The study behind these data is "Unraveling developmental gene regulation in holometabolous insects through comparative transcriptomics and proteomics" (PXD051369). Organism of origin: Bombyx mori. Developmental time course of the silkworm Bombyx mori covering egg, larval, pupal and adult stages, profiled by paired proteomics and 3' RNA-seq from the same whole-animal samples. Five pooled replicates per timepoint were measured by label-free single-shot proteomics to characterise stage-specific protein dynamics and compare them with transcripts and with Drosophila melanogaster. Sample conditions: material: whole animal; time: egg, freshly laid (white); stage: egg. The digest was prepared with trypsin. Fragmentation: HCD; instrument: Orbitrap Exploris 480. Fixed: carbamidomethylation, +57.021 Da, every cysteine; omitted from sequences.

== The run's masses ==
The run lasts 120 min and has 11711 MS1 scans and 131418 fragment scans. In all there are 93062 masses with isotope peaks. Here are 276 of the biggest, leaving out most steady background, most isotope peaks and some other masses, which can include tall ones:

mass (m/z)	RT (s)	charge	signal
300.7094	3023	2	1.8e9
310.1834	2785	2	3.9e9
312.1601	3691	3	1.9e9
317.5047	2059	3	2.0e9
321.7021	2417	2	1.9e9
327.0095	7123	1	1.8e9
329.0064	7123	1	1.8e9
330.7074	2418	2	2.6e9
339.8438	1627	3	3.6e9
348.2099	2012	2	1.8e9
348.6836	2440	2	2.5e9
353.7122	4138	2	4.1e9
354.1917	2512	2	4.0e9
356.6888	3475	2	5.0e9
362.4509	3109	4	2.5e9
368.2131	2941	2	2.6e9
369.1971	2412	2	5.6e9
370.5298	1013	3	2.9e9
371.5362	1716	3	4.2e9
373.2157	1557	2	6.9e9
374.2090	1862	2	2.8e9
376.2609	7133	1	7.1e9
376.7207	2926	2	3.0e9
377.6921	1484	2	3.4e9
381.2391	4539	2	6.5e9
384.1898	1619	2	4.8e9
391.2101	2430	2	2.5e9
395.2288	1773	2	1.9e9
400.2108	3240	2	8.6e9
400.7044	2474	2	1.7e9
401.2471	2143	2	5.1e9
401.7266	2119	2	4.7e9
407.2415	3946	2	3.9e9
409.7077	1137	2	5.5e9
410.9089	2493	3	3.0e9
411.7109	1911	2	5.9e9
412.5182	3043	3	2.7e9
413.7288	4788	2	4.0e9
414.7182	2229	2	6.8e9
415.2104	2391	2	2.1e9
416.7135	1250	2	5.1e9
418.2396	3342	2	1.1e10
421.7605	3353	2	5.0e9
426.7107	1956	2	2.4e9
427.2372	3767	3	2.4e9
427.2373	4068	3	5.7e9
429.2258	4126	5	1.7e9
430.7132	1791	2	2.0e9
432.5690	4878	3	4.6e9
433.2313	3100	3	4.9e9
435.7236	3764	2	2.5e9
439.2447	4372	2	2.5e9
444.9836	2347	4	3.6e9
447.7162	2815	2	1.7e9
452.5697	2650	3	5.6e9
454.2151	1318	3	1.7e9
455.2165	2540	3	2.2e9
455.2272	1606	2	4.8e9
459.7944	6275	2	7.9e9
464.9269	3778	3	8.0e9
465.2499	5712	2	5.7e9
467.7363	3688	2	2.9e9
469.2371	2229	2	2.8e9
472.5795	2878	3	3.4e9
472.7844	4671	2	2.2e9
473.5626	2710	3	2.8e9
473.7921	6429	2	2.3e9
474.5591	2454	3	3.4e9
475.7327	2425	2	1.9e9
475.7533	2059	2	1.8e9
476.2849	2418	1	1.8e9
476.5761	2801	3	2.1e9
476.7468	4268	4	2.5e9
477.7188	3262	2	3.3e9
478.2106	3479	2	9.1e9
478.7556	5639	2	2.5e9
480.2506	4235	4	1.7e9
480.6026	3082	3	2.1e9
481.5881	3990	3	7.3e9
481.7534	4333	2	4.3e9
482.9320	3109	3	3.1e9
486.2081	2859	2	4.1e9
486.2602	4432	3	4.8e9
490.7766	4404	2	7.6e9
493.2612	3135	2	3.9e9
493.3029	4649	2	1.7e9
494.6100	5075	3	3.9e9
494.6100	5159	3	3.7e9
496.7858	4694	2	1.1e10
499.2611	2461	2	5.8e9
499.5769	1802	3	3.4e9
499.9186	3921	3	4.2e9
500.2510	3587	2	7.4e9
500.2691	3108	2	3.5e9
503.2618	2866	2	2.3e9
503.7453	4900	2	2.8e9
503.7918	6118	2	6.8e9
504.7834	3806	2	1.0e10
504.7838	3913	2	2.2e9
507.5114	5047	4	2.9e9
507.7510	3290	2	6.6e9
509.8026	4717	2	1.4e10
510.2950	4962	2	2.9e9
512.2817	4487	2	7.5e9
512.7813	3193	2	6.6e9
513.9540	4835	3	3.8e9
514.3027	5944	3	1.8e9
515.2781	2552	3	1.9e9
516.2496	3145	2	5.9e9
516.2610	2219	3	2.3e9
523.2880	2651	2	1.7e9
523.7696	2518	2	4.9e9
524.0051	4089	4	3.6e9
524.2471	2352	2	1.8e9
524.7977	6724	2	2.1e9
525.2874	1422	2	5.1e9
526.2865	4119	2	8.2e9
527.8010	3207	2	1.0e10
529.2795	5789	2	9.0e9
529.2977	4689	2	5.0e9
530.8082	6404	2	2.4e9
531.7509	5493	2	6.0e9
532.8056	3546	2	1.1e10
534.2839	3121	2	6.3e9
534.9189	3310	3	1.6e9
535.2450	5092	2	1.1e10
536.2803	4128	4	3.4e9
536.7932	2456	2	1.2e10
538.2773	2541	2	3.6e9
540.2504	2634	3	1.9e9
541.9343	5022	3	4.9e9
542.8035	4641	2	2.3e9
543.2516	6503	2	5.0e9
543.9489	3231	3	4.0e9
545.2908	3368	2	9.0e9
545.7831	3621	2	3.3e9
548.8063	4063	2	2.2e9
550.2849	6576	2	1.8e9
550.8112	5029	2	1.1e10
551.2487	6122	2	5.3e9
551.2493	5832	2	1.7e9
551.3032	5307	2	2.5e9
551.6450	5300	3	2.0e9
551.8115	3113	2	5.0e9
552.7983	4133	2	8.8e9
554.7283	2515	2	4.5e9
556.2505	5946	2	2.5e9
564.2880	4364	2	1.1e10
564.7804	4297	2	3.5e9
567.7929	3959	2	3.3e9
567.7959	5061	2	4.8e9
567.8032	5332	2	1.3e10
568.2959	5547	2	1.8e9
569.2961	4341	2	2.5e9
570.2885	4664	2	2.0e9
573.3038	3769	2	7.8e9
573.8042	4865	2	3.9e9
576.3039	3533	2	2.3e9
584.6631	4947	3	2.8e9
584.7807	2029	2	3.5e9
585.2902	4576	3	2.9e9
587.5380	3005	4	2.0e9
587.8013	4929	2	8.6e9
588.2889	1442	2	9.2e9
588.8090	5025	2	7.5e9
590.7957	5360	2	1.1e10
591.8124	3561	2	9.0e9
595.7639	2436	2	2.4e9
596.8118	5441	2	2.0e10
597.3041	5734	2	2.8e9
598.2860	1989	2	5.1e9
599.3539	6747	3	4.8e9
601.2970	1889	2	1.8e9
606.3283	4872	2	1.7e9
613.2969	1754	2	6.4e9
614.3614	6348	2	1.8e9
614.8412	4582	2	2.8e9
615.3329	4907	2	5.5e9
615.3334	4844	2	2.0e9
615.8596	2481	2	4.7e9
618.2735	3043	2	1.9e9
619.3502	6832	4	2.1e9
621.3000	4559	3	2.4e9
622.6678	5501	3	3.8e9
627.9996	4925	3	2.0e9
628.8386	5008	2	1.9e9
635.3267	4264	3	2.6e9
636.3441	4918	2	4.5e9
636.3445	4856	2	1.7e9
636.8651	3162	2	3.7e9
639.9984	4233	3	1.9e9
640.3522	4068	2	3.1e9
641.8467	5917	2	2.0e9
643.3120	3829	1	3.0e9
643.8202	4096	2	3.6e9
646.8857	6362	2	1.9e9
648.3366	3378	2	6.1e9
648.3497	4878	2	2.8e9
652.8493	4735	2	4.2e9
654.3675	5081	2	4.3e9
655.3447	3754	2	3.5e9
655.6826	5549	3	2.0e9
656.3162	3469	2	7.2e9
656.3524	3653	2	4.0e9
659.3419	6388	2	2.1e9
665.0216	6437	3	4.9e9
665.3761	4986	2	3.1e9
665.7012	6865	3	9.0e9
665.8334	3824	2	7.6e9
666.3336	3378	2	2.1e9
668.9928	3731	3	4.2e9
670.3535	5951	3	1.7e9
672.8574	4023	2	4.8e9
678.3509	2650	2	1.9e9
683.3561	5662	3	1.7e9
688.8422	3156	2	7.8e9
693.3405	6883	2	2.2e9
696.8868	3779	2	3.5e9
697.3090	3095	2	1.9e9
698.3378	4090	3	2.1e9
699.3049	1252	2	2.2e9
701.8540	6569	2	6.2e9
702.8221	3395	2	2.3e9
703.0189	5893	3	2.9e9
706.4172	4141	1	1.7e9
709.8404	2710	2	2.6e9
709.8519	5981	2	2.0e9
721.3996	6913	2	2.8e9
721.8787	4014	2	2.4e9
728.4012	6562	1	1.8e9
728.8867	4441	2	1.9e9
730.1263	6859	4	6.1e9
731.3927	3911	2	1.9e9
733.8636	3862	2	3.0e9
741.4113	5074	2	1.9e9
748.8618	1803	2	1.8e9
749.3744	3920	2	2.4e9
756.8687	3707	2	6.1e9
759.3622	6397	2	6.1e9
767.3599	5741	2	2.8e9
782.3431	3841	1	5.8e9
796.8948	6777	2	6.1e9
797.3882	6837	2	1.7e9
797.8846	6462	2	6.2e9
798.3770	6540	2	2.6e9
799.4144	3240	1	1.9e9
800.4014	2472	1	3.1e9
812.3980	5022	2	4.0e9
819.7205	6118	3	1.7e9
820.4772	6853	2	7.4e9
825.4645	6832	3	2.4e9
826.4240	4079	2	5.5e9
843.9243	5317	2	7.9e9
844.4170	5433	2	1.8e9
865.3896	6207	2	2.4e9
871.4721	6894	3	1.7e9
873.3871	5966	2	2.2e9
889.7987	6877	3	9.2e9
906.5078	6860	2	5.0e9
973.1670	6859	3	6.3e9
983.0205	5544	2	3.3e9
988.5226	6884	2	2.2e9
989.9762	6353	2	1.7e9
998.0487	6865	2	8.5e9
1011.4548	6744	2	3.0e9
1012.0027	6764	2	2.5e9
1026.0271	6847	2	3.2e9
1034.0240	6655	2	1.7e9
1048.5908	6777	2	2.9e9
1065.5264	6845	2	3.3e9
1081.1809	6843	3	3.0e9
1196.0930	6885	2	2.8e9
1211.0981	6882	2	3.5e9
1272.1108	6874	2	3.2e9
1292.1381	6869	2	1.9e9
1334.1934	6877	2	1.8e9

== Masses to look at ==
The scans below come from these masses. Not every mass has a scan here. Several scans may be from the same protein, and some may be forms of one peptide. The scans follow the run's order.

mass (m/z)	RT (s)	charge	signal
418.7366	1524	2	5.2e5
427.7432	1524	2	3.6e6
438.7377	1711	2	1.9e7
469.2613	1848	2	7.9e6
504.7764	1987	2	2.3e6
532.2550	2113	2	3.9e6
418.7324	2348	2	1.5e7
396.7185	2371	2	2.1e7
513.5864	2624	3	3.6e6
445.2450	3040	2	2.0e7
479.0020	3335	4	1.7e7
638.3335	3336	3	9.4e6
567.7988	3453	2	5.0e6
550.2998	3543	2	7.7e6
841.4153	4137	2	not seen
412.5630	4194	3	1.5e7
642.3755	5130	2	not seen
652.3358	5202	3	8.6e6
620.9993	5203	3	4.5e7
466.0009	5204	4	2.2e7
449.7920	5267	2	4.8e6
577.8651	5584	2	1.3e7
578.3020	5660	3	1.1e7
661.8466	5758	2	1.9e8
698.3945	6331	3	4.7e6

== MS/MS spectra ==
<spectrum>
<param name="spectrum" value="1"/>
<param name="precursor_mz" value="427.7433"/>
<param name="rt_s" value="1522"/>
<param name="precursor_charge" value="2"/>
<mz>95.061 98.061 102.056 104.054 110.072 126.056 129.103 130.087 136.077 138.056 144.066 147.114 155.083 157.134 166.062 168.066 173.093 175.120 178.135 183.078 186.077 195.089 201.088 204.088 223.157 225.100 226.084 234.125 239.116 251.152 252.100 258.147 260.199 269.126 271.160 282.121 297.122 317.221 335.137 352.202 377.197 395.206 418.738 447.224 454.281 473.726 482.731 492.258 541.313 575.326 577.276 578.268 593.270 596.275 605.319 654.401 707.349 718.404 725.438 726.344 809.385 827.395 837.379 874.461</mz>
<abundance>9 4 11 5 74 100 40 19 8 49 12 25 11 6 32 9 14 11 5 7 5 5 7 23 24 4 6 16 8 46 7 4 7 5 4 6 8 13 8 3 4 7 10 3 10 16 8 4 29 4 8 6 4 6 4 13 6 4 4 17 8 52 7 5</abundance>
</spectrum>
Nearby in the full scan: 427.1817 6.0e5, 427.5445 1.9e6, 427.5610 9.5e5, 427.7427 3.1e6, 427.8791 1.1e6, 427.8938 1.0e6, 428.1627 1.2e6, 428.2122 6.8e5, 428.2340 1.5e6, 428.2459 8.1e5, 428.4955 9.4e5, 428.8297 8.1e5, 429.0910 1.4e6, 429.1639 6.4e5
Marked peaks: 147.114 (y1), 260.199 (y2), 317.221 (y3), 454.281 (y4), 541.313 (y5), 271.160 (y5 2+), 654.401 (y6), 725.438 (y7), 201.088 (b2), 129.103 (y1-H2O), 130.087 (y1-NH3), 183.078 (b2-H2O), 577.276 (b6-H2O), 102.056 (a1), 173.093 (a2), 418.738 (prec-H2O 2+), 282.121 (internal SHG), 395.206 (internal ISHG), 110.072 (imm. H)
Match: EAISHGLK
Probability correct: 99%
Close rivals: nothing close
From: Aconitate hydratase, mitochondrial (A0A8R1WL36)

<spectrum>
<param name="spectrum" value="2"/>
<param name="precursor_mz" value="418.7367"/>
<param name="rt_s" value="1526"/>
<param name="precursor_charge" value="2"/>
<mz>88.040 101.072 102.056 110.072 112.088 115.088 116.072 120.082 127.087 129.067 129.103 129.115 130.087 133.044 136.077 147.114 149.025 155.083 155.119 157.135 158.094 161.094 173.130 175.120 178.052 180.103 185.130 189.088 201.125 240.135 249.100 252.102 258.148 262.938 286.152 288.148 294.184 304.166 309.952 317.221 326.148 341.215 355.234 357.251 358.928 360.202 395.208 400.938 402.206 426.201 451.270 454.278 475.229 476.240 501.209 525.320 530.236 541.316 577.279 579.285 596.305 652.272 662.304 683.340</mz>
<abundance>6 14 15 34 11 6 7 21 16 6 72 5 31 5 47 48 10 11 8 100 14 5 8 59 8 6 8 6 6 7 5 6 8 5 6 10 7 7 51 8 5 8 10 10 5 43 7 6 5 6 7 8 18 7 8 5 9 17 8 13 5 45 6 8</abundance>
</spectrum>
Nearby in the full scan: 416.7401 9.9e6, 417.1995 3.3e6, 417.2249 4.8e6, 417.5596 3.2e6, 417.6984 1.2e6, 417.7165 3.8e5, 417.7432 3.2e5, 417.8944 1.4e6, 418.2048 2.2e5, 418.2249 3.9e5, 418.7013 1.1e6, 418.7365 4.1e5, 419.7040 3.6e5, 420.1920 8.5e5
Against scan 1, the neutral mass is about 18.01 Da lighter. The peaks in common include scan 1's y1, y3, y4 and y5.
Marked peaks: 147.114 (y1), 317.221 (y3), 454.278 (y4), 541.316 (y5), 577.279 (b6), 129.103 (y1-H2O), 130.087 (y1-NH3), 155.083 (a2), 102.056 (imm. E), 110.072 (imm. H)
Match: [-18.0106]-EAISHGLK
Probability correct: 60%
Close rivals: nothing close
From: Aconitate hydratase, mitochondrial (A0A8R1WL36), if the peptide is right

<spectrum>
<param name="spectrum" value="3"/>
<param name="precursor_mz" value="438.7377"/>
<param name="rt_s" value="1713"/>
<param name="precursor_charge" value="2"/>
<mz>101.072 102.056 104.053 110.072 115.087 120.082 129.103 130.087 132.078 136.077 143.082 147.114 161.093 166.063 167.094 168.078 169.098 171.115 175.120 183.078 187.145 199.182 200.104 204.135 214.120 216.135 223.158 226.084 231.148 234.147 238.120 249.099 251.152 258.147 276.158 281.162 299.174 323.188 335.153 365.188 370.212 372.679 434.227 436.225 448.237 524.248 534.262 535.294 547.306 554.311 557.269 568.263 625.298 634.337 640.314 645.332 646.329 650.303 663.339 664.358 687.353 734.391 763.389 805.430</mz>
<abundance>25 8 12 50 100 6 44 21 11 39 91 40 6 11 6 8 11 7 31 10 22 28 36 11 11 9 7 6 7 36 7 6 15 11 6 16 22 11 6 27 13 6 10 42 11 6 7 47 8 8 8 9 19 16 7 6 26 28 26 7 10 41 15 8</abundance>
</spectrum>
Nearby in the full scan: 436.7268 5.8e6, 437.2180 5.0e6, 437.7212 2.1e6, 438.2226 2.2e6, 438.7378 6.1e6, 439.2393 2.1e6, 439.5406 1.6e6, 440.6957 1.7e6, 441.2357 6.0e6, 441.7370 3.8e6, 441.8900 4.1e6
Marked peaks: 147.114 (y1), 234.147 (y2), 365.188 (y3), 436.225 (y4), 535.294 (y5), 734.391 (y7), 805.430 (y8), 143.082 (b2), 214.120 (b3), 129.103 (y1-H2O), 130.087 (y1-NH3), 216.135 (y2-H2O), 646.329 (y6-NH3), 115.087 (a2), 171.115 (internal VA), 200.104 (internal AQ), 299.174 (internal AQV), 370.212 (internal AAQV), 101.072 (imm. Q), 104.053 (imm. M)
Match: AAAQVAMSK
Probability correct: 99%
Close rivals: nothing close
From: Aconitate hydratase, mitochondrial (A0A8R1WL36)

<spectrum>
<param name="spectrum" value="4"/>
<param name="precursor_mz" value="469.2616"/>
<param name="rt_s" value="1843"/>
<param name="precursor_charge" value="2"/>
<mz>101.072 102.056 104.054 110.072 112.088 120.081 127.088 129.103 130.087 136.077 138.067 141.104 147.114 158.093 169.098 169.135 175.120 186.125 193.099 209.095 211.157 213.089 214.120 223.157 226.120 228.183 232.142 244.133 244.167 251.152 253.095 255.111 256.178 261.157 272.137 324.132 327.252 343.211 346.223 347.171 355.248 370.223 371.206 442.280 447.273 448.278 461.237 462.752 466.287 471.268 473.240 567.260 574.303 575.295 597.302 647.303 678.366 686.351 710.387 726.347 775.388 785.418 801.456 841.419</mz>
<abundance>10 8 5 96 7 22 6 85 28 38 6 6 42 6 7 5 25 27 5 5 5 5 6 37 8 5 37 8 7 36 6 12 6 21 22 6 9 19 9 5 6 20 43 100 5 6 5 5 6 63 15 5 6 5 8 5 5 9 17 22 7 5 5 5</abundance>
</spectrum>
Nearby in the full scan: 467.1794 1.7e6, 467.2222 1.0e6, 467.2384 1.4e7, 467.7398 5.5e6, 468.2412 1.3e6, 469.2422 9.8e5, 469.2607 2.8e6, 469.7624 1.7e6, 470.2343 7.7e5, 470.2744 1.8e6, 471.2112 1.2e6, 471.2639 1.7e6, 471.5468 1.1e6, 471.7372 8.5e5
Marked peaks: 147.114 (y1), 261.157 (y2), 473.240 (y4), 251.152 (b2), 129.103 (y1-H2O), 130.087 (y1-NH3), 244.133 (y2-NH3), 346.223 (b3-H2O), 447.273 (b4-H2O), 223.157 (a2), 110.072 (imm. H)
Match: HLLTPDNK
Probability correct: 98%
Close rivals: nothing close
From: Aconitate hydratase, mitochondrial (A0A8R1WL36)

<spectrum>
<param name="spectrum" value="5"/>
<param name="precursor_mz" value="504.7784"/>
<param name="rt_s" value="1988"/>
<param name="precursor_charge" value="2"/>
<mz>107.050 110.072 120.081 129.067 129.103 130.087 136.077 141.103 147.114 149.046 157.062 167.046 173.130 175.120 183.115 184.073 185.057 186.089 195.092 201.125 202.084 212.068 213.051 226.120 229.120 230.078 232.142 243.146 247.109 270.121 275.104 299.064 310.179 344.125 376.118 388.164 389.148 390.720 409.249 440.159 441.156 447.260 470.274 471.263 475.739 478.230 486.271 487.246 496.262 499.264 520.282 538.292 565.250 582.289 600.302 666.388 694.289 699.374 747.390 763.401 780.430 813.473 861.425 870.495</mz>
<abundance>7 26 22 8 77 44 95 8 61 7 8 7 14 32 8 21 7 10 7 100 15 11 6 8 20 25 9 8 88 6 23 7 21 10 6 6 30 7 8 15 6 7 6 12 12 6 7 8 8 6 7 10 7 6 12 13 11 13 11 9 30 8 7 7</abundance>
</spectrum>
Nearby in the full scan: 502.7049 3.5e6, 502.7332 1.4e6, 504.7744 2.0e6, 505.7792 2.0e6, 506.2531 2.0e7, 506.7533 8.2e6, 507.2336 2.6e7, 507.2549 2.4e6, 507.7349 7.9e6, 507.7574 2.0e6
Marked peaks: 147.114 (y1), 310.179 (y2), 409.249 (y3), 538.292 (y4), 666.388 (y5), 780.430 (y6), 390.720 (y6 2+), 447.260 (y7 2+), 229.120 (b2), 471.263 (b4), 600.302 (b5), 699.374 (b6), 129.103 (y1-H2O), 130.087 (y1-NH3), 520.282 (y4-H2O), 763.401 (y6-NH3), 582.289 (b5-H2O), 201.125 (a2), 496.262 (prec-NH3 2+), 243.146 (internal NK), 136.077 (imm. Y)
Match: DLNKEVYK
Probability correct: 90%
Close rivals: nothing close
From: Aconitate hydratase, mitochondrial (A0A8R1WL36)

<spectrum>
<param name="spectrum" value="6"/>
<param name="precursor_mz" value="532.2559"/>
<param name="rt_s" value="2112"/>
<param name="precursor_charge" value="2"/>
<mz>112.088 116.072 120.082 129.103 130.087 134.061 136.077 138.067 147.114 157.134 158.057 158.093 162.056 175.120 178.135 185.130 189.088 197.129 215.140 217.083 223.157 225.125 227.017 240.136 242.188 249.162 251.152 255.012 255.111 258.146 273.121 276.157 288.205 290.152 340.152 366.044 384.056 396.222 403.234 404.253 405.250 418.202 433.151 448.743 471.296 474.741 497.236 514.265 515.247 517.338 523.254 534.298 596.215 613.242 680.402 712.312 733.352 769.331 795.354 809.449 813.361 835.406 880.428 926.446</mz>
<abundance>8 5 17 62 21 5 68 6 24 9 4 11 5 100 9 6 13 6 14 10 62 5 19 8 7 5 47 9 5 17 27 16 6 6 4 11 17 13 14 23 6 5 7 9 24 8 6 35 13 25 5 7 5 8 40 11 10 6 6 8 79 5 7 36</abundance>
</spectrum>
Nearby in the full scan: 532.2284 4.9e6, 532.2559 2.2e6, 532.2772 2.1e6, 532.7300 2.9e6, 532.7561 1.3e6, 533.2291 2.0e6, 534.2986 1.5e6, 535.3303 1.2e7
Marked peaks: 175.120 (y1), 613.242 (y4), 712.312 (y5), 813.361 (y6), 926.446 (y7), 251.152 (b2), 158.093 (y1-NH3), 273.121 (y2-NH3), 433.151 (y3-NH3), 596.215 (y4-NH3), 795.354 (y6-H2O), 223.157 (a2), 523.254 (prec-H2O 2+), 197.129 (internal LT-H2O), 215.140 (internal LT), 112.088 (imm. R-NH3), 136.077 (imm. Y)
Match: HLTVYCDR
Probability correct: 99%
Close rivals: nothing close
From: DNA replication licensing factor MCM5 (A0A8R2DJY0)

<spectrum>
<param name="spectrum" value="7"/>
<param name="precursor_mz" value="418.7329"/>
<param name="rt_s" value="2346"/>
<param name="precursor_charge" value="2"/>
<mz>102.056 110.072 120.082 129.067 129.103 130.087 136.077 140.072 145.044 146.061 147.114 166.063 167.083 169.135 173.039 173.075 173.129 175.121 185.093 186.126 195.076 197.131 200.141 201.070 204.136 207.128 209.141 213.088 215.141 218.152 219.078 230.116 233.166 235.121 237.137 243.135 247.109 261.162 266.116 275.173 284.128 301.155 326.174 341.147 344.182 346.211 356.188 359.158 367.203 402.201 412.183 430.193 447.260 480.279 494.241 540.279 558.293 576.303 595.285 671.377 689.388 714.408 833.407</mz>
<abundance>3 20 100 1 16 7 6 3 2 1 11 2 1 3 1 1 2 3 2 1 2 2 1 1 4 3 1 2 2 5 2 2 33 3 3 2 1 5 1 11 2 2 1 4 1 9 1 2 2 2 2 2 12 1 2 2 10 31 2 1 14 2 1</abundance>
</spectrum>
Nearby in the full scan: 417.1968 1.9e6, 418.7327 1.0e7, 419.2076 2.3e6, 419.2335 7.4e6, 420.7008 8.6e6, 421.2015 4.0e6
Marked peaks: 147.114 (y1), 218.152 (y2), 275.173 (y3), 346.211 (y4), 447.260 (y5), 576.303 (y6), 689.388 (y7), 261.162 (b2), 129.103 (y1-H2O), 130.087 (y1-NH3), 200.141 (y2-H2O), 558.293 (y6-H2O), 671.377 (y7-H2O), 233.166 (a2), 129.067 (internal AG), 215.141 (internal LE-CO), 230.116 (internal TAG), 243.135 (internal LE), 301.155 (internal TAGA), 326.174 (internal LET-H2O), 344.182 (internal LET), 359.158 (internal ETAG), 102.056 (imm. E), 120.082 (imm. F)
Match: FLETAGAK
Probability correct: 99%
Close rivals: nothing close
From: Aconitate hydratase, mitochondrial (A0A8R1WL36)

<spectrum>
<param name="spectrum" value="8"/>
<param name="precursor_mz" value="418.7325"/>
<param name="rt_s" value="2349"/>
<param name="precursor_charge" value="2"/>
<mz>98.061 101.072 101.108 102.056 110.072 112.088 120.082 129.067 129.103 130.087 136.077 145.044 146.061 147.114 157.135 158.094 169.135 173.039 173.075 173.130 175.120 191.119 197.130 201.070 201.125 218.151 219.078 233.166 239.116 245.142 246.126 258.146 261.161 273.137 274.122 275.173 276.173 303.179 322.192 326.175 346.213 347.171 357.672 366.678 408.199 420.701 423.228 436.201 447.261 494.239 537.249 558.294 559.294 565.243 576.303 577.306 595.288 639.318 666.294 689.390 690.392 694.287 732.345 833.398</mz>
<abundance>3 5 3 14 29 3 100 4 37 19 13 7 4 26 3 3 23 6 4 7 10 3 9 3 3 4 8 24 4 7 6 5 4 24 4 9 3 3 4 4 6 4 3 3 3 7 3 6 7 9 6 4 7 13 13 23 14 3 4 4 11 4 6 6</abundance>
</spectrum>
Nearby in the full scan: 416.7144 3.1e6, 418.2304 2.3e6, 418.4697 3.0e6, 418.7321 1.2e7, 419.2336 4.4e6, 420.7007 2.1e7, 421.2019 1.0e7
The same precursor as scan 7 and at about the same time. Shared peaks include scan 7's b2, y1, y2, y3, y4, y5, y6 and y7.
Marked peaks: 147.114 (y1), 218.151 (y2), 275.173 (y3), 346.213 (y4), 447.261 (y5), 576.303 (y6), 689.390 (y7), 261.161 (b2), 129.103 (y1-H2O), 130.087 (y1-NH3), 201.125 (y2-NH3), 258.146 (y3-NH3), 558.294 (y6-H2O), 233.166 (a2), 101.108 (imm. K), 102.056 (imm. E), 120.082 (imm. F)
Match: FLETAGAK
Probability correct: 99%
Close rivals: nothing close
From: Aconitate hydratase, mitochondrial (A0A8R1WL36)

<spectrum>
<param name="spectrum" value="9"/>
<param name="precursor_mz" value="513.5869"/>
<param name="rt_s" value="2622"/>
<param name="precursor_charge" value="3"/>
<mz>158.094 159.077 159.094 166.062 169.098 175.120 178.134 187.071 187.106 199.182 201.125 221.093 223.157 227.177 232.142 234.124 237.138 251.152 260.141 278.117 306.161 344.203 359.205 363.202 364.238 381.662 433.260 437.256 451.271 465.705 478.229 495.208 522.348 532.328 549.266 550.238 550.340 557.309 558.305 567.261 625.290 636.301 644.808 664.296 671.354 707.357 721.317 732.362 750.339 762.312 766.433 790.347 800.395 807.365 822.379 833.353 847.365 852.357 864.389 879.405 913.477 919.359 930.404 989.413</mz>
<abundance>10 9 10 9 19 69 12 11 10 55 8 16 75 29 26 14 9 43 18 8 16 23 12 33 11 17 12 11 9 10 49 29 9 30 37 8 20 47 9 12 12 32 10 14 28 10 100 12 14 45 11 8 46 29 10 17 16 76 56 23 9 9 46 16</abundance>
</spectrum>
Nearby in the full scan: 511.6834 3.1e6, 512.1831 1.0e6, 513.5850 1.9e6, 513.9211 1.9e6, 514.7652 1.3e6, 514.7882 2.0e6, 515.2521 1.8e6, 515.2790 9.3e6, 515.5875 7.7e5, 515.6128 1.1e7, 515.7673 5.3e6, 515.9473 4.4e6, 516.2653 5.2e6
Marked peaks: 175.120 (y1), 478.229 (y4), 664.296 (y6), 721.317 (y7), 852.357 (y8), 989.413 (y9), 495.208 (y9 2+), 644.808 (y12 2+), 251.152 (b2), 364.238 (b3), 451.271 (b4), 550.340 (b5), 344.203 (b6 2+), 158.094 (y1-NH3), 433.260 (b4-H2O), 532.328 (b5-H2O), 223.157 (a2), 522.348 (a5), 437.256 (internal ISVH)
Match: HIISVHMGGESSER
Probability correct: 99%
Close rivals: nothing close
From: DNA replication licensing factor MCM5 (A0A8R2DJY0)

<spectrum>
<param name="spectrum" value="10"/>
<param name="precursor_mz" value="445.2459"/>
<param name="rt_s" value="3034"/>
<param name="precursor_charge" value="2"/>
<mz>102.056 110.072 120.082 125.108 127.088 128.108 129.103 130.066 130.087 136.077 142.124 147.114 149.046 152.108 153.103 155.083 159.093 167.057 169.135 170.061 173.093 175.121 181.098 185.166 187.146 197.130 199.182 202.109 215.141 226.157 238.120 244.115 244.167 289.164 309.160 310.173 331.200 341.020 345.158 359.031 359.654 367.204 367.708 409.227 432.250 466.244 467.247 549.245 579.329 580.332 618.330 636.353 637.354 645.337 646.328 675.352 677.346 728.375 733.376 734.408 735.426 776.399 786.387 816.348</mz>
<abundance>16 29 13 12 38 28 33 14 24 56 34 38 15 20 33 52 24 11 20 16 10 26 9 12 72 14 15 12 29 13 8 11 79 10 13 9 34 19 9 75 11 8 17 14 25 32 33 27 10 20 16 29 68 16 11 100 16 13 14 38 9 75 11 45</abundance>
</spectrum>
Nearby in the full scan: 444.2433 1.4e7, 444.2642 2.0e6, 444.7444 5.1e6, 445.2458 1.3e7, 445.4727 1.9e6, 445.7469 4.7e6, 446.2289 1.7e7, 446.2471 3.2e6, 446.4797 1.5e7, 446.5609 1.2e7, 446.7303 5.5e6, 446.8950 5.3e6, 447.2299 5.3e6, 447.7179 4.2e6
Marked peaks: 147.114 (y1), 244.167 (y2), 331.200 (y3), 432.250 (y4), 618.330 (y5), 675.352 (y6), 776.399 (y7), 215.141 (b2), 646.328 (b6), 129.103 (y1-H2O), 130.087 (y1-NH3), 226.157 (y2-H2O), 197.130 (b2-H2O), 187.146 (a2), 345.158 (internal TGW), 159.093 (imm. W)
Match: LTGWTSPK
Probability correct: 99%
Close rivals: nothing close
From: Aconitate hydratase, mitochondrial (A0A8R1WL36)

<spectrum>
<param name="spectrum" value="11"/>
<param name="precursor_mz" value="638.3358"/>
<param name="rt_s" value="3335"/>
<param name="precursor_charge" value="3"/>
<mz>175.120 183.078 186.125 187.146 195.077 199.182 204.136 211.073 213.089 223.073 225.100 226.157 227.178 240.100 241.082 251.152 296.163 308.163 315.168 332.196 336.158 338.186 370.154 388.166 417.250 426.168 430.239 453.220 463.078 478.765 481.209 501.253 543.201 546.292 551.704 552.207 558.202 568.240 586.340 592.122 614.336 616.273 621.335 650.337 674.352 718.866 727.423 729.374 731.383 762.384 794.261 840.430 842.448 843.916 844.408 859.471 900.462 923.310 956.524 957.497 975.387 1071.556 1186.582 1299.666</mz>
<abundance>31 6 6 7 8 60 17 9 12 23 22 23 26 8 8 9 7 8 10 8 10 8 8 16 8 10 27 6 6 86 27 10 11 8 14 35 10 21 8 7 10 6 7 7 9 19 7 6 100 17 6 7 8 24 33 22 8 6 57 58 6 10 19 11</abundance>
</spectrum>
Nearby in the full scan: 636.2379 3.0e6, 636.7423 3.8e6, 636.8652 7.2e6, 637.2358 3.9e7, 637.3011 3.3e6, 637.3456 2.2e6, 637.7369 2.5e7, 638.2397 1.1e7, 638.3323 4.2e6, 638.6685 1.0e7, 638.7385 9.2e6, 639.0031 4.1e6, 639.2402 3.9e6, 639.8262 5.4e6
Marked peaks: 175.120 (y1), 417.250 (y3), 546.292 (y4), 674.352 (y5), 859.471 (y7), 430.239 (y7 2+), 956.524 (y8), 478.765 (y8 2+), 1071.556 (y9), 1186.582 (y10), 1299.666 (y11), 650.337 (y11 2+), 718.866 (y12 2+), 762.384 (y13 2+), 843.916 (y14 2+), 900.462 (y15 2+), 227.178 (b2), 614.336 (b5), 727.423 (b6), 842.448 (b7), 199.182 (a2), 586.340 (a5), 186.125 (internal KG), 213.089 (internal DP), 225.100 (internal SH), 226.157 (internal PK), 251.152 (internal HL), 338.186 (internal SHL), 370.154 (internal YSH-H2O), 388.166 (internal YSH), 481.209 (internal HLDD), 501.253 (internal LYSH)
Match: ILYSHLDDPKGQEIER
Probability correct: 99%
Close rivals: nothing close
From: Aconitate hydratase, mitochondrial (A0A8R1WL36)

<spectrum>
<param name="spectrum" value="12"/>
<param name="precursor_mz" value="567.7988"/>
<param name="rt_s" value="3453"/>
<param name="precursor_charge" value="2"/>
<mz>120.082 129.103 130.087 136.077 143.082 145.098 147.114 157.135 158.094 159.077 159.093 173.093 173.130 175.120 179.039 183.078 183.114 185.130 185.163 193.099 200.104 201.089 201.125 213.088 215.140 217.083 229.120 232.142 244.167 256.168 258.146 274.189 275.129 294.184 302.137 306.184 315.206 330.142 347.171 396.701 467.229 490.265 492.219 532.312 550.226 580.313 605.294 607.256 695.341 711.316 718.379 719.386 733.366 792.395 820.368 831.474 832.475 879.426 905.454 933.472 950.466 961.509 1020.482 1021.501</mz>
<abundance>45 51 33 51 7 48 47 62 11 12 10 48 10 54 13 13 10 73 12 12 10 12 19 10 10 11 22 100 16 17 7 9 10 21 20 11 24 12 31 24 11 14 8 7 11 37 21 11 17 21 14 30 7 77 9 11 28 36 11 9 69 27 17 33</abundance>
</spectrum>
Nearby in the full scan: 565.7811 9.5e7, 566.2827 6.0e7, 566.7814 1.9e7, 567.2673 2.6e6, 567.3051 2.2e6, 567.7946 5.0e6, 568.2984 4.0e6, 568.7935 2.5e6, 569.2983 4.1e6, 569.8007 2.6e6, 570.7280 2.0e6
Marked peaks: 175.120 (y1), 467.229 (y3), 580.313 (y4), 695.341 (y5), 792.395 (y6), 396.701 (y6 2+), 879.426 (y7), 950.466 (y8), 1021.501 (y9), 185.130 (b2), 256.168 (b3), 158.094 (y1-NH3), 157.135 (a2), 136.077 (imm. Y)
Match: LAASPDIYER
Probability correct: 99%
Close rivals: nothing close
From: DNA replication licensing factor MCM5 (A0A8R2DJY0)

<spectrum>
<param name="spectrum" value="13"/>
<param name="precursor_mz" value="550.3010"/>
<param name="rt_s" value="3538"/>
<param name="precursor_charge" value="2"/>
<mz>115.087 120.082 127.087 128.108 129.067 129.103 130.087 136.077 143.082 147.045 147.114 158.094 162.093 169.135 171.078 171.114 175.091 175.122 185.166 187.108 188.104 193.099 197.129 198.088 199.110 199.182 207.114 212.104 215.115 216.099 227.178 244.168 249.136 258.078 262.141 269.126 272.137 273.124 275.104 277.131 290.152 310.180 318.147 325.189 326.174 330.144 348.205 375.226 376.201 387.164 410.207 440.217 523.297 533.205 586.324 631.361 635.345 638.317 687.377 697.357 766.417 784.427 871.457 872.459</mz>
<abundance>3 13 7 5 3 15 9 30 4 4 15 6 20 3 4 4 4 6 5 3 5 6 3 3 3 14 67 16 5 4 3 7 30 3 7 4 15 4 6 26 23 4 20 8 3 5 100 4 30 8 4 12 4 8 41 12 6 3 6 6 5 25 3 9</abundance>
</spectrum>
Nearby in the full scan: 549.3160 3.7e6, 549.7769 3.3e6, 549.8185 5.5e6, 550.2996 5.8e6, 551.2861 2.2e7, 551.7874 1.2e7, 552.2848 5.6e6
Marked peaks: no assignments
Match: unidentified

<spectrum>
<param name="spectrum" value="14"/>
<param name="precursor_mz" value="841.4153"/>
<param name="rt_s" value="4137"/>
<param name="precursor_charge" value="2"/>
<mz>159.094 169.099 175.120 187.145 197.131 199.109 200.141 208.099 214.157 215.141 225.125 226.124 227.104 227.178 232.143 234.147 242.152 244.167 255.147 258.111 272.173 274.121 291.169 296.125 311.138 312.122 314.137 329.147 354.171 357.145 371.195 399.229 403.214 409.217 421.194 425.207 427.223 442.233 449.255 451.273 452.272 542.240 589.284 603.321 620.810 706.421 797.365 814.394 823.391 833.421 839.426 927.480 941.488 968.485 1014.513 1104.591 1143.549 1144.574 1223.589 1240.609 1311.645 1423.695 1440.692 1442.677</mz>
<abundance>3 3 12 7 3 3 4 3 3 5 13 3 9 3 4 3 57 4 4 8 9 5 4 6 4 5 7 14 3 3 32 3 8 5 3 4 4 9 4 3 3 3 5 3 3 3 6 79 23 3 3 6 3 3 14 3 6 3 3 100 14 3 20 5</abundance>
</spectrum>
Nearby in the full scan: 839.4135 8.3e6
Marked peaks: 175.120 (y1), 272.173 (y2), 403.214 (y3), 589.284 (y5), 814.394 (y7), 927.480 (y8), 1014.513 (y9), 1143.549 (y10), 1240.609 (y11), 620.810 (y11 2+), 1311.645 (y12), 1440.692 (y13), 242.152 (b2), 371.195 (b3), 442.233 (b4), 255.147 (y2-NH3), 797.365 (y7-NH3), 1223.589 (y11-NH3), 225.125 (b2-NH3), 354.171 (b3-NH3), 425.207 (b4-NH3), 214.157 (a2), 169.099 (internal AP), 199.109 (internal PE-CO), 227.104 (internal PE), 258.111 (internal QE), 296.125 (internal PES-H2O), 311.138 (internal QEA-H2O), 314.137 (internal PES), 329.147 (internal QEA), 427.223 (internal PESI)
Match: LQEAPESIPQGEMPR
Probability correct: 99%
Close rivals: nothing close
From: DNA replication licensing factor MCM5 (A0A8R2DJY0)

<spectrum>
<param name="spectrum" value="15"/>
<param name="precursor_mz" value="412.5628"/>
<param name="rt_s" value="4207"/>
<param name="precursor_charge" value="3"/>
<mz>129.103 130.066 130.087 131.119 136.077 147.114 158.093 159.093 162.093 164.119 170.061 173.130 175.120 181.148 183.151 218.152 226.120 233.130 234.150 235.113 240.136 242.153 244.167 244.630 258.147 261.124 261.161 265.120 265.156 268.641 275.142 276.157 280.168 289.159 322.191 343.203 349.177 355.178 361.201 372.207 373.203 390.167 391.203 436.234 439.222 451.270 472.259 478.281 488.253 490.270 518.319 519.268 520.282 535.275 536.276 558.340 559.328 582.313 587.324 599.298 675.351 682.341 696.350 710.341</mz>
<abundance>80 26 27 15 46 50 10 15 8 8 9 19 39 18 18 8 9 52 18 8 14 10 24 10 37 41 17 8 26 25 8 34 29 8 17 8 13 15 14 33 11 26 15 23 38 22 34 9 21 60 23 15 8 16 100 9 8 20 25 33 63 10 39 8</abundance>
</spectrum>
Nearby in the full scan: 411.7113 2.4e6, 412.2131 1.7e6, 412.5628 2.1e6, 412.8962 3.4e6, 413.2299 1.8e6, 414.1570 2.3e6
Marked peaks: 147.114 (y1), 276.157 (y2), 439.222 (y3), 536.276 (y4), 268.641 (y4 2+), 391.203 (b3), 490.270 (b4), 587.324 (b5), 129.103 (y1-H2O), 130.087 (y1-NH3), 258.147 (y2-H2O), 472.259 (b4-H2O), 235.113 (a2), 559.328 (a5), 343.203 (internal DKV), 390.167 (internal PYE), 136.077 (imm. Y)
Match: FDKVPLPYEK
Probability correct: 99%
Close rivals: nothing close
From: Aconitate hydratase, mitochondrial (A0A8R1WL36)

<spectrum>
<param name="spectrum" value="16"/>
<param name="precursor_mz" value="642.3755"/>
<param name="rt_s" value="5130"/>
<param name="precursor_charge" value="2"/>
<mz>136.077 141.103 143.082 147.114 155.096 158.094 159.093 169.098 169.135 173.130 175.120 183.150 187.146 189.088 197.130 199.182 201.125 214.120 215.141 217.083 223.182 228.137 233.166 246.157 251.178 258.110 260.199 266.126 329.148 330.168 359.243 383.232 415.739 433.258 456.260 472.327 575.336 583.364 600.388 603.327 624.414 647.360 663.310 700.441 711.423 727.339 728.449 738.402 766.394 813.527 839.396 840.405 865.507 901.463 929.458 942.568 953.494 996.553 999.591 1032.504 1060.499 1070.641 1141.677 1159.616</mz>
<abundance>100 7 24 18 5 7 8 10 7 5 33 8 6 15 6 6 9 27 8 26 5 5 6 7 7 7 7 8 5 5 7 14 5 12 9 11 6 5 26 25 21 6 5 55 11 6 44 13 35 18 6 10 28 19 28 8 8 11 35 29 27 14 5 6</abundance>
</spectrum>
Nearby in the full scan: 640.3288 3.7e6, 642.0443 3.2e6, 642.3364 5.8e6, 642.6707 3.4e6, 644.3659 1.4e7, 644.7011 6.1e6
Marked peaks: 175.120 (y1), 700.441 (y6), 813.527 (y7), 942.568 (y8), 999.591 (y9), 1070.641 (y10), 1141.677 (y11), 143.082 (b2), 214.120 (b3), 996.553 (b11), 158.094 (y1-NH3), 258.110 (internal AGE), 329.148 (internal AAGE)
Match: AAAAGELPLTTLR
Probability correct: 99%
Close rivals: nothing close
From: DNA replication licensing factor MCM5 (A0A8R2DJY0)
Probably mixed in: RGELFYYMHQQIIAR, charge 3, m/z 642.34; its peaks: 246.157 (y2), 359.243 (y3), 456.260 (b4), 472.327 (y4), 600.388 (y5), 603.327 (b5), 728.449 (y6), 766.394 (b6), 865.507 (y7), 929.458 (b7), 1060.499 (b8), 1159.616 (y9)

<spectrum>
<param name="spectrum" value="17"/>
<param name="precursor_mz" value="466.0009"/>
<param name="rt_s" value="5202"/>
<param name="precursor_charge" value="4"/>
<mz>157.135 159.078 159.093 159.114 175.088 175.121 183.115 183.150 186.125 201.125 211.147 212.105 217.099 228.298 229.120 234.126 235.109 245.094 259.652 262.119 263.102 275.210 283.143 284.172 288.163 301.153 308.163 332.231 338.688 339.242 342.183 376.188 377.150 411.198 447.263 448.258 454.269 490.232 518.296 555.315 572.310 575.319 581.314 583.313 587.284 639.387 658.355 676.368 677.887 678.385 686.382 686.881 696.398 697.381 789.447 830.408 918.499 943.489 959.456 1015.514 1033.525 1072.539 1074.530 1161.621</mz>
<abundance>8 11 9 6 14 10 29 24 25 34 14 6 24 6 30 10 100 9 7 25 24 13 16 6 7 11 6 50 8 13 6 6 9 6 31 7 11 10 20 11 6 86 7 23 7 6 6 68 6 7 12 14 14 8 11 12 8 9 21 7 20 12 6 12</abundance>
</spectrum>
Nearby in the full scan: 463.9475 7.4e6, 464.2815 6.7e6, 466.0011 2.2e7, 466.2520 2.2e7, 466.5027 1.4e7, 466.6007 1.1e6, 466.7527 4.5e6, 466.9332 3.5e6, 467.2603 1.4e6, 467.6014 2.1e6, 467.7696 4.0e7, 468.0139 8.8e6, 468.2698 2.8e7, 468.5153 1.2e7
Marked peaks: 275.210 (y2), 332.231 (y3), 447.263 (y4), 518.296 (y5), 259.652 (y5 2+), 575.319 (y6), 288.163 (y6 2+), 676.368 (y7), 338.688 (y7 2+), 789.447 (y8), 918.499 (y9), 1033.525 (y10), 1161.621 (y11), 581.314 (y11 2+), 686.382 (y13 2+), 229.120 (b2), 376.188 (b3), 490.232 (b4), 587.284 (b5), 943.489 (b8), 1072.539 (b9), 658.355 (y7-H2O), 1015.514 (y10-H2O), 572.310 (y11-H2O 2+), 201.125 (a2), 159.078 (internal TG), 183.150 (internal PL-CO), 186.125 (internal GK), 211.147 (internal PL), 212.105 (internal NP), 234.126 (internal FN-CO), 235.109 (internal DF-CO), 262.119 (internal FN), 263.102 (internal DF), 301.153 (internal DGK), 339.242 (internal PLK), 377.150 (internal DFN), 454.269 (internal PLKD), 583.313 (internal PLKDE), 696.398 (internal PLKDEL), 686.881 (y13 2+ isotope)
Match: LDFNPLKDELTGADGKK
Probability correct: 99%
Close rivals: nothing close
From: Aconitate hydratase, mitochondrial (A0A8R1WL36)

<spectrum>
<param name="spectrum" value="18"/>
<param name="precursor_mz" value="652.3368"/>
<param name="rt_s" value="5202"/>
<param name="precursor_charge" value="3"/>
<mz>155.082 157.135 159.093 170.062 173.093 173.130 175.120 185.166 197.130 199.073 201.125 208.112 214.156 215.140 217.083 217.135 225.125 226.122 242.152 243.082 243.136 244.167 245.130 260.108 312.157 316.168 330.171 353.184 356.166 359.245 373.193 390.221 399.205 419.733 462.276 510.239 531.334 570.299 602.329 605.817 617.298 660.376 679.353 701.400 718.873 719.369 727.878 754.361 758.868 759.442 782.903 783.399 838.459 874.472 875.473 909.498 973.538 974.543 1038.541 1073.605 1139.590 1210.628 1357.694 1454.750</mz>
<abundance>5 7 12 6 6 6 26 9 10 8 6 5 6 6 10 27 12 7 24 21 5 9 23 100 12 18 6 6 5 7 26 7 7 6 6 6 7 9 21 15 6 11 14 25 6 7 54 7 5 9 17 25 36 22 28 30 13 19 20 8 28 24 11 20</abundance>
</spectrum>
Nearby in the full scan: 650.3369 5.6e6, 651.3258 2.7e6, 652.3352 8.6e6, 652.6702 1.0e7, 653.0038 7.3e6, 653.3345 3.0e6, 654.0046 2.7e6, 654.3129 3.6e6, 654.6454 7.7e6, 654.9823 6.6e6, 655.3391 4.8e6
Marked peaks: 175.120 (y1), 359.245 (y3), 602.329 (y5), 701.400 (y6), 838.459 (y7), 419.733 (y7 2+), 909.498 (y8), 1038.541 (y9), 1139.590 (y10), 570.299 (y10 2+), 1210.628 (y11), 605.817 (y11 2+), 1357.694 (y12), 679.353 (y12 2+), 1454.750 (y13), 727.878 (y13 2+), 260.108 (b2), 373.193 (b3), 718.873 (y13-H2O 2+), 719.369 (y13-NH3 2+), 782.903 (y14-H2O 2+), 783.399 (y14-NH3 2+), 243.082 (b2-NH3), 356.166 (b3-NH3), 155.082 (internal AT-H2O), 173.093 (internal AT), 214.156 (internal QL-CO), 217.135 (internal PF-CO), 226.122 (internal QP), 242.152 (internal QL), 245.130 (internal PF), 316.168 (internal PFA), 617.298 (internal PFATEA)
Match: MQLQPFATEAHVNEALR
Probability correct: 99%
Close rivals: nothing close
From: DNA replication licensing factor MCM5 (A0A8R2DJY0)
Probably mixed in: ESIVDVEASVVR, charge 2, m/z 651.85; its peaks: 217.083 (b2), 330.171 (b3), 660.376 (y6), 759.442 (y7), 874.472 (y8), 973.538 (y9)

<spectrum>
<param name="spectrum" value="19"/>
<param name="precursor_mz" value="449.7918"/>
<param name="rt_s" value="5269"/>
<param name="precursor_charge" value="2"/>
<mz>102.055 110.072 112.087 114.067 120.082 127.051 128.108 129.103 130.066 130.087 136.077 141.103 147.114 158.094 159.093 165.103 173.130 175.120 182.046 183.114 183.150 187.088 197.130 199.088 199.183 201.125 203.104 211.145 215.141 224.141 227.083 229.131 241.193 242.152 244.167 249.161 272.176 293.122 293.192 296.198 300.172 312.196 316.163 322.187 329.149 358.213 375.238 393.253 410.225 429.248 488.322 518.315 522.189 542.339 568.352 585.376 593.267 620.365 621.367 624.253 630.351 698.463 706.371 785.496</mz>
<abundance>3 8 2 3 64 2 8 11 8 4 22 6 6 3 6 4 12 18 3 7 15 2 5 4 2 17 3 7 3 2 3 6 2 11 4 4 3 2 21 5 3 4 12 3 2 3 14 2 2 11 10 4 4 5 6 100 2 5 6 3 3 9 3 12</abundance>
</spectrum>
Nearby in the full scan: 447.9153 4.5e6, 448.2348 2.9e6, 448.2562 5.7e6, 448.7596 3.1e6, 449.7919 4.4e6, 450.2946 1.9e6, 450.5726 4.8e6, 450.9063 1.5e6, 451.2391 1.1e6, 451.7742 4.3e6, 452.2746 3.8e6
Marked peaks: 175.120 (y1), 375.238 (y3), 488.322 (y4), 585.376 (y5), 293.192 (y5 2+), 698.463 (y6), 785.496 (y7), 393.253 (y7 2+), 201.125 (b2), 158.094 (y1-NH3), 358.213 (y3-NH3), 568.352 (y5-NH3), 183.114 (b2-H2O), 296.198 (b3-H2O), 173.130 (a2), 183.150 (internal IP-CO), 197.130 (internal IT-H2O), 211.145 (internal IP), 215.141 (internal IT), 312.196 (internal PIT), 112.087 (imm. R-NH3)
Match: LSIPITVR
Probability correct: 95%
Close rivals: nothing close
From: DNA replication licensing factor MCM5 (A0A8R2DJY0)

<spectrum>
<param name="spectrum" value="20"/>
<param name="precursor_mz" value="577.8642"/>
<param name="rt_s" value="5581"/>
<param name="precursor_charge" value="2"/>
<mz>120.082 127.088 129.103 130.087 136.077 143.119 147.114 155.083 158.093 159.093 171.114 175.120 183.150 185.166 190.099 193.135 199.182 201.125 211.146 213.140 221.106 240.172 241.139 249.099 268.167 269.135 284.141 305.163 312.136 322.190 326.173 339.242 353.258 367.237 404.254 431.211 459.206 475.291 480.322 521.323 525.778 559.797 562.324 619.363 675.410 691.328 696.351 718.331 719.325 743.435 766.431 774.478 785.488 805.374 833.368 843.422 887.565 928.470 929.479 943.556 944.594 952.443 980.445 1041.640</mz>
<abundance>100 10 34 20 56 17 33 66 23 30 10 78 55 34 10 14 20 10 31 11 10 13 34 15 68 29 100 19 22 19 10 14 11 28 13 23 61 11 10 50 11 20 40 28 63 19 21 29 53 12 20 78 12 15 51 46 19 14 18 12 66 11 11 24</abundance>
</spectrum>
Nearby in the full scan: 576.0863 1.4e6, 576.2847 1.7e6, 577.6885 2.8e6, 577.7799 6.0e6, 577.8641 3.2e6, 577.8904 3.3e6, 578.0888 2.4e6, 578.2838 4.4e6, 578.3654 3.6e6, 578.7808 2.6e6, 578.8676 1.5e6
Marked peaks: 147.114 (y1), 404.254 (y4), 475.291 (y5), 562.324 (y6), 675.410 (y7), 774.478 (y8), 887.565 (y9), 944.594 (y10), 1041.640 (y11), 521.323 (y11 2+), 211.146 (b2), 268.167 (b3), 480.322 (b5), 129.103 (y1-H2O), 130.087 (y1-NH3), 193.135 (b2-H2O), 183.150 (a2), 240.172 (a3), 367.237 (internal PGIV)
Match: IPGIVISASGIK
Probability correct: 99%
Close rivals: nothing close
From: DNA replication licensing factor MCM5 (A0A8R2DJY0)

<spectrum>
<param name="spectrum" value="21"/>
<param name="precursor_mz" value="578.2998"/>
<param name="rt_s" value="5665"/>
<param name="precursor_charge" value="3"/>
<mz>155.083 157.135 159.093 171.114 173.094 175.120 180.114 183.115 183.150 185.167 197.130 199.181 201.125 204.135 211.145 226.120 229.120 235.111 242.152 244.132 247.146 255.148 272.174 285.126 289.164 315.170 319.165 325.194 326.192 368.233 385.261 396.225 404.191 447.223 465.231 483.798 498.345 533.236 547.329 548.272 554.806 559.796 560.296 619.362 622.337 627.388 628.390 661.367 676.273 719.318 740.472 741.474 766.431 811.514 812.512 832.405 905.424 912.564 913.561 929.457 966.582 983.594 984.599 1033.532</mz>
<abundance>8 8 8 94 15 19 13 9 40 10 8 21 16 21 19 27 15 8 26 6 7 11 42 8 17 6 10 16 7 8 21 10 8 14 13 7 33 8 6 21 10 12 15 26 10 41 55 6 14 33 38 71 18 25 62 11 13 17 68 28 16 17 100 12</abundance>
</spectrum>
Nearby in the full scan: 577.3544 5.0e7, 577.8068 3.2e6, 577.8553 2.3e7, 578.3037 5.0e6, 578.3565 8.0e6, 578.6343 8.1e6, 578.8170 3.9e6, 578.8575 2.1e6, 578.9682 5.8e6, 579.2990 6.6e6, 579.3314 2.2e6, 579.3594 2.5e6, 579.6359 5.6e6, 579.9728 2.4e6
Compared with scan 17, the neutral mass is about 128.10 Da lighter. Shared peaks include that scan's b2. Moved by the same mass: that scan's y3 to 204.135 (y2 here), y4 to 319.165 (y3 here), y6 to 447.223 (y5 here), y7 to 548.272 (y6 here), y10 to 905.424 (y9 here).
Marked peaks: 204.135 (y2), 319.165 (y3), 447.223 (y5), 548.272 (y6), 661.367 (y7), 905.424 (y9), 1033.532 (y10), 622.337 (y12 2+), 229.120 (b2), 201.125 (a2)
Match: LDFNPLKDELTGADGK
Probability correct: 90%
Close rivals: nothing close
From: Aconitate hydratase, mitochondrial (A0A8R1WL36)
Probably mixed in: AVATALEIIPR, charge 2, m/z 577.35; its peaks: 171.114 (b2), 175.120 (y1), 242.152 (b3), 272.174 (y2), 385.261 (y3), 498.345 (y4), 627.388 (y5), 740.472 (y6), 811.514 (y7), 912.564 (y8), 983.594 (y9)

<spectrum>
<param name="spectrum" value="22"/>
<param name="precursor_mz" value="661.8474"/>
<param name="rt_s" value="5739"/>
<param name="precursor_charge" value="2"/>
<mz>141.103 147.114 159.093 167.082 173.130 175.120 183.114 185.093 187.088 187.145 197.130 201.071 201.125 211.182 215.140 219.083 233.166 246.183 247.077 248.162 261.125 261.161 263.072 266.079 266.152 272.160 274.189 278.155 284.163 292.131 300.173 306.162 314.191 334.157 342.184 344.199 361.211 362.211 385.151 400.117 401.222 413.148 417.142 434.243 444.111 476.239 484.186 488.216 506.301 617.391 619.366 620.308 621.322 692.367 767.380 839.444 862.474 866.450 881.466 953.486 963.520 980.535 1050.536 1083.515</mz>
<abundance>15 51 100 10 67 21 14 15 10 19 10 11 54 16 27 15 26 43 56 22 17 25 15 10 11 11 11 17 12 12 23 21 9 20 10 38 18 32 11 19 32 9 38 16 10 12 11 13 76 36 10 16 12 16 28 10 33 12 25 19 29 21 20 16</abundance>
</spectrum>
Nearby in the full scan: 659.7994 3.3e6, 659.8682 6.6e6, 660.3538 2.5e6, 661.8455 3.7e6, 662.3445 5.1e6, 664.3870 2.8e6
Marked peaks: 147.114 (y1), 278.155 (y2), 620.308 (y6), 767.380 (y7), 866.450 (y8), 953.486 (y9), 1050.536 (y10), 201.125 (b2), 272.160 (b3), 261.125 (y2-NH3), 183.114 (b2-H2O), 173.130 (a2), 266.152 (internal PSV-H2O), 284.163 (internal PSV)
Match: SIAPSVFGAVDMK picked at isotope +1
Probability correct: 99%
Close rivals: nothing close
From: DNA replication licensing factor MCM5 (A0A8R2DJY0)

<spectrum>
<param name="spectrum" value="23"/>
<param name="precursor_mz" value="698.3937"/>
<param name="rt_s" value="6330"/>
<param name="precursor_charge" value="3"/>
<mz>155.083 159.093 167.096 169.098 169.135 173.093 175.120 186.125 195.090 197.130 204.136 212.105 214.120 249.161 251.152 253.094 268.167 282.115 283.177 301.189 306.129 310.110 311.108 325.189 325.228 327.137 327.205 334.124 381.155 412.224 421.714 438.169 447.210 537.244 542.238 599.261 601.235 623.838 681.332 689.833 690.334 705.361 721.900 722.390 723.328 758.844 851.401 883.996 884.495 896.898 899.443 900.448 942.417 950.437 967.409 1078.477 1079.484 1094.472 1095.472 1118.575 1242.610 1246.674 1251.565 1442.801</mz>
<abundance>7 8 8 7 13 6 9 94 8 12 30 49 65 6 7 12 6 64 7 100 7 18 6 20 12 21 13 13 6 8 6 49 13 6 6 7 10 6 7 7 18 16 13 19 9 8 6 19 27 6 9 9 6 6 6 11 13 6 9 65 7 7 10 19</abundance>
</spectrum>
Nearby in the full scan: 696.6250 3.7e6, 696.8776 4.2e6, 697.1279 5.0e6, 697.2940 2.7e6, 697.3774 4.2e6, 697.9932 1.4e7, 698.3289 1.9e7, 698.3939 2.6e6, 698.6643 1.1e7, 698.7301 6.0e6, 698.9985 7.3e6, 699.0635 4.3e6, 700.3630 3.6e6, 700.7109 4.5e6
Marked peaks: 175.120 (y1), 1118.575 (y10), 1246.674 (y11), 623.838 (y11 2+), 1442.801 (y13), 721.900 (y13 2+), 883.996 (y16 2+), 214.120 (b2), 327.205 (b3), 186.125 (a2), 268.167 (internal PGL), 283.177 (internal KPG), 325.189 (internal IPN), 325.228 (internal PVK), 884.495 (y16 2+ isotope)
Match: NVIPNLPVKPGLEGYVMPR
Probability correct: 90%
Close rivals: nothing close
From: DNA replication licensing factor MCM5 (A0A8R2DJY0)

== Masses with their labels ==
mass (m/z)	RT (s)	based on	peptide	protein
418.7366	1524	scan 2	[-18.0106]-EAISHGLK (uncertain)	Aconitate hydratase, mitochondrial (A0A8R1WL36), if the peptide is right
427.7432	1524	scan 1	EAISHGLK	Aconitate hydratase, mitochondrial (A0A8R1WL36)
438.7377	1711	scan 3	AAAQVAMSK	Aconitate hydratase, mitochondrial (A0A8R1WL36)
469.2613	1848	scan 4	HLLTPDNK	Aconitate hydratase, mitochondrial (A0A8R1WL36)
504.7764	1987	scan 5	DLNKEVYK	Aconitate hydratase, mitochondrial (A0A8R1WL36)
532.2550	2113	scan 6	HLTVYCDR	DNA replication licensing factor MCM5 (A0A8R2DJY0)
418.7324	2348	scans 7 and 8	FLETAGAK	Aconitate hydratase, mitochondrial (A0A8R1WL36)
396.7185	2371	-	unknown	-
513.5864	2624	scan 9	HIISVHMGGESSER	DNA replication licensing factor MCM5 (A0A8R2DJY0)
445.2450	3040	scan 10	LTGWTSPK	Aconitate hydratase, mitochondrial (A0A8R1WL36)
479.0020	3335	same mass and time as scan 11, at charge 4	ILYSHLDDPKGQEIER	Aconitate hydratase, mitochondrial (A0A8R1WL36)
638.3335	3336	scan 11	ILYSHLDDPKGQEIER	Aconitate hydratase, mitochondrial (A0A8R1WL36)
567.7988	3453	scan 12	LAASPDIYER	DNA replication licensing factor MCM5 (A0A8R2DJY0)
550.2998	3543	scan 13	unknown	-
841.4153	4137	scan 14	LQEAPESIPQGEMPR	DNA replication licensing factor MCM5 (A0A8R2DJY0)
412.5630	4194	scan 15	FDKVPLPYEK	Aconitate hydratase, mitochondrial (A0A8R1WL36)
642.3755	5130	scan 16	AAAAGELPLTTLR	DNA replication licensing factor MCM5 (A0A8R2DJY0)
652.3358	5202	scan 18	MQLQPFATEAHVNEALR	DNA replication licensing factor MCM5 (A0A8R2DJY0)
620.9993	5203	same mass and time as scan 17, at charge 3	LDFNPLKDELTGADGKK	Aconitate hydratase, mitochondrial (A0A8R1WL36)
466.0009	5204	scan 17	LDFNPLKDELTGADGKK	Aconitate hydratase, mitochondrial (A0A8R1WL36)
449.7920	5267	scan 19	LSIPITVR	DNA replication licensing factor MCM5 (A0A8R2DJY0)
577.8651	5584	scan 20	IPGIVISASGIK	DNA replication licensing factor MCM5 (A0A8R2DJY0)
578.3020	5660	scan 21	LDFNPLKDELTGADGK	Aconitate hydratase, mitochondrial (A0A8R1WL36)
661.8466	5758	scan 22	SIAPSVFGAVDMK picked at isotope +1	DNA replication licensing factor MCM5 (A0A8R2DJY0)
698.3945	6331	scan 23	NVIPNLPVKPGLEGYVMPR	DNA replication licensing factor MCM5 (A0A8R2DJY0)

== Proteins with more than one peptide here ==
- Scans 1, 3, 4, 5, 7, 8, 10, 11, 15, 17 and 21: 10 peptides of Aconitate hydratase, mitochondrial (A0A8R1WL36). These scans cover residues 35-53, 75-90, 151-166, 244-251, 330-337, 408-415 and 511-527 of its 788 residues. Scan 2 may belong here too.
- Scans 6, 9, 12, 14, 16, 18, 19, 20, 22 and 23: 10 peptides of DNA replication licensing factor MCM5 (A0A8R2DJY0). These scans cover residues 147-158, 173-191, 225-247, 319-328, 332-344, 529-555, 599-606 and 621-637 of its 729 residues.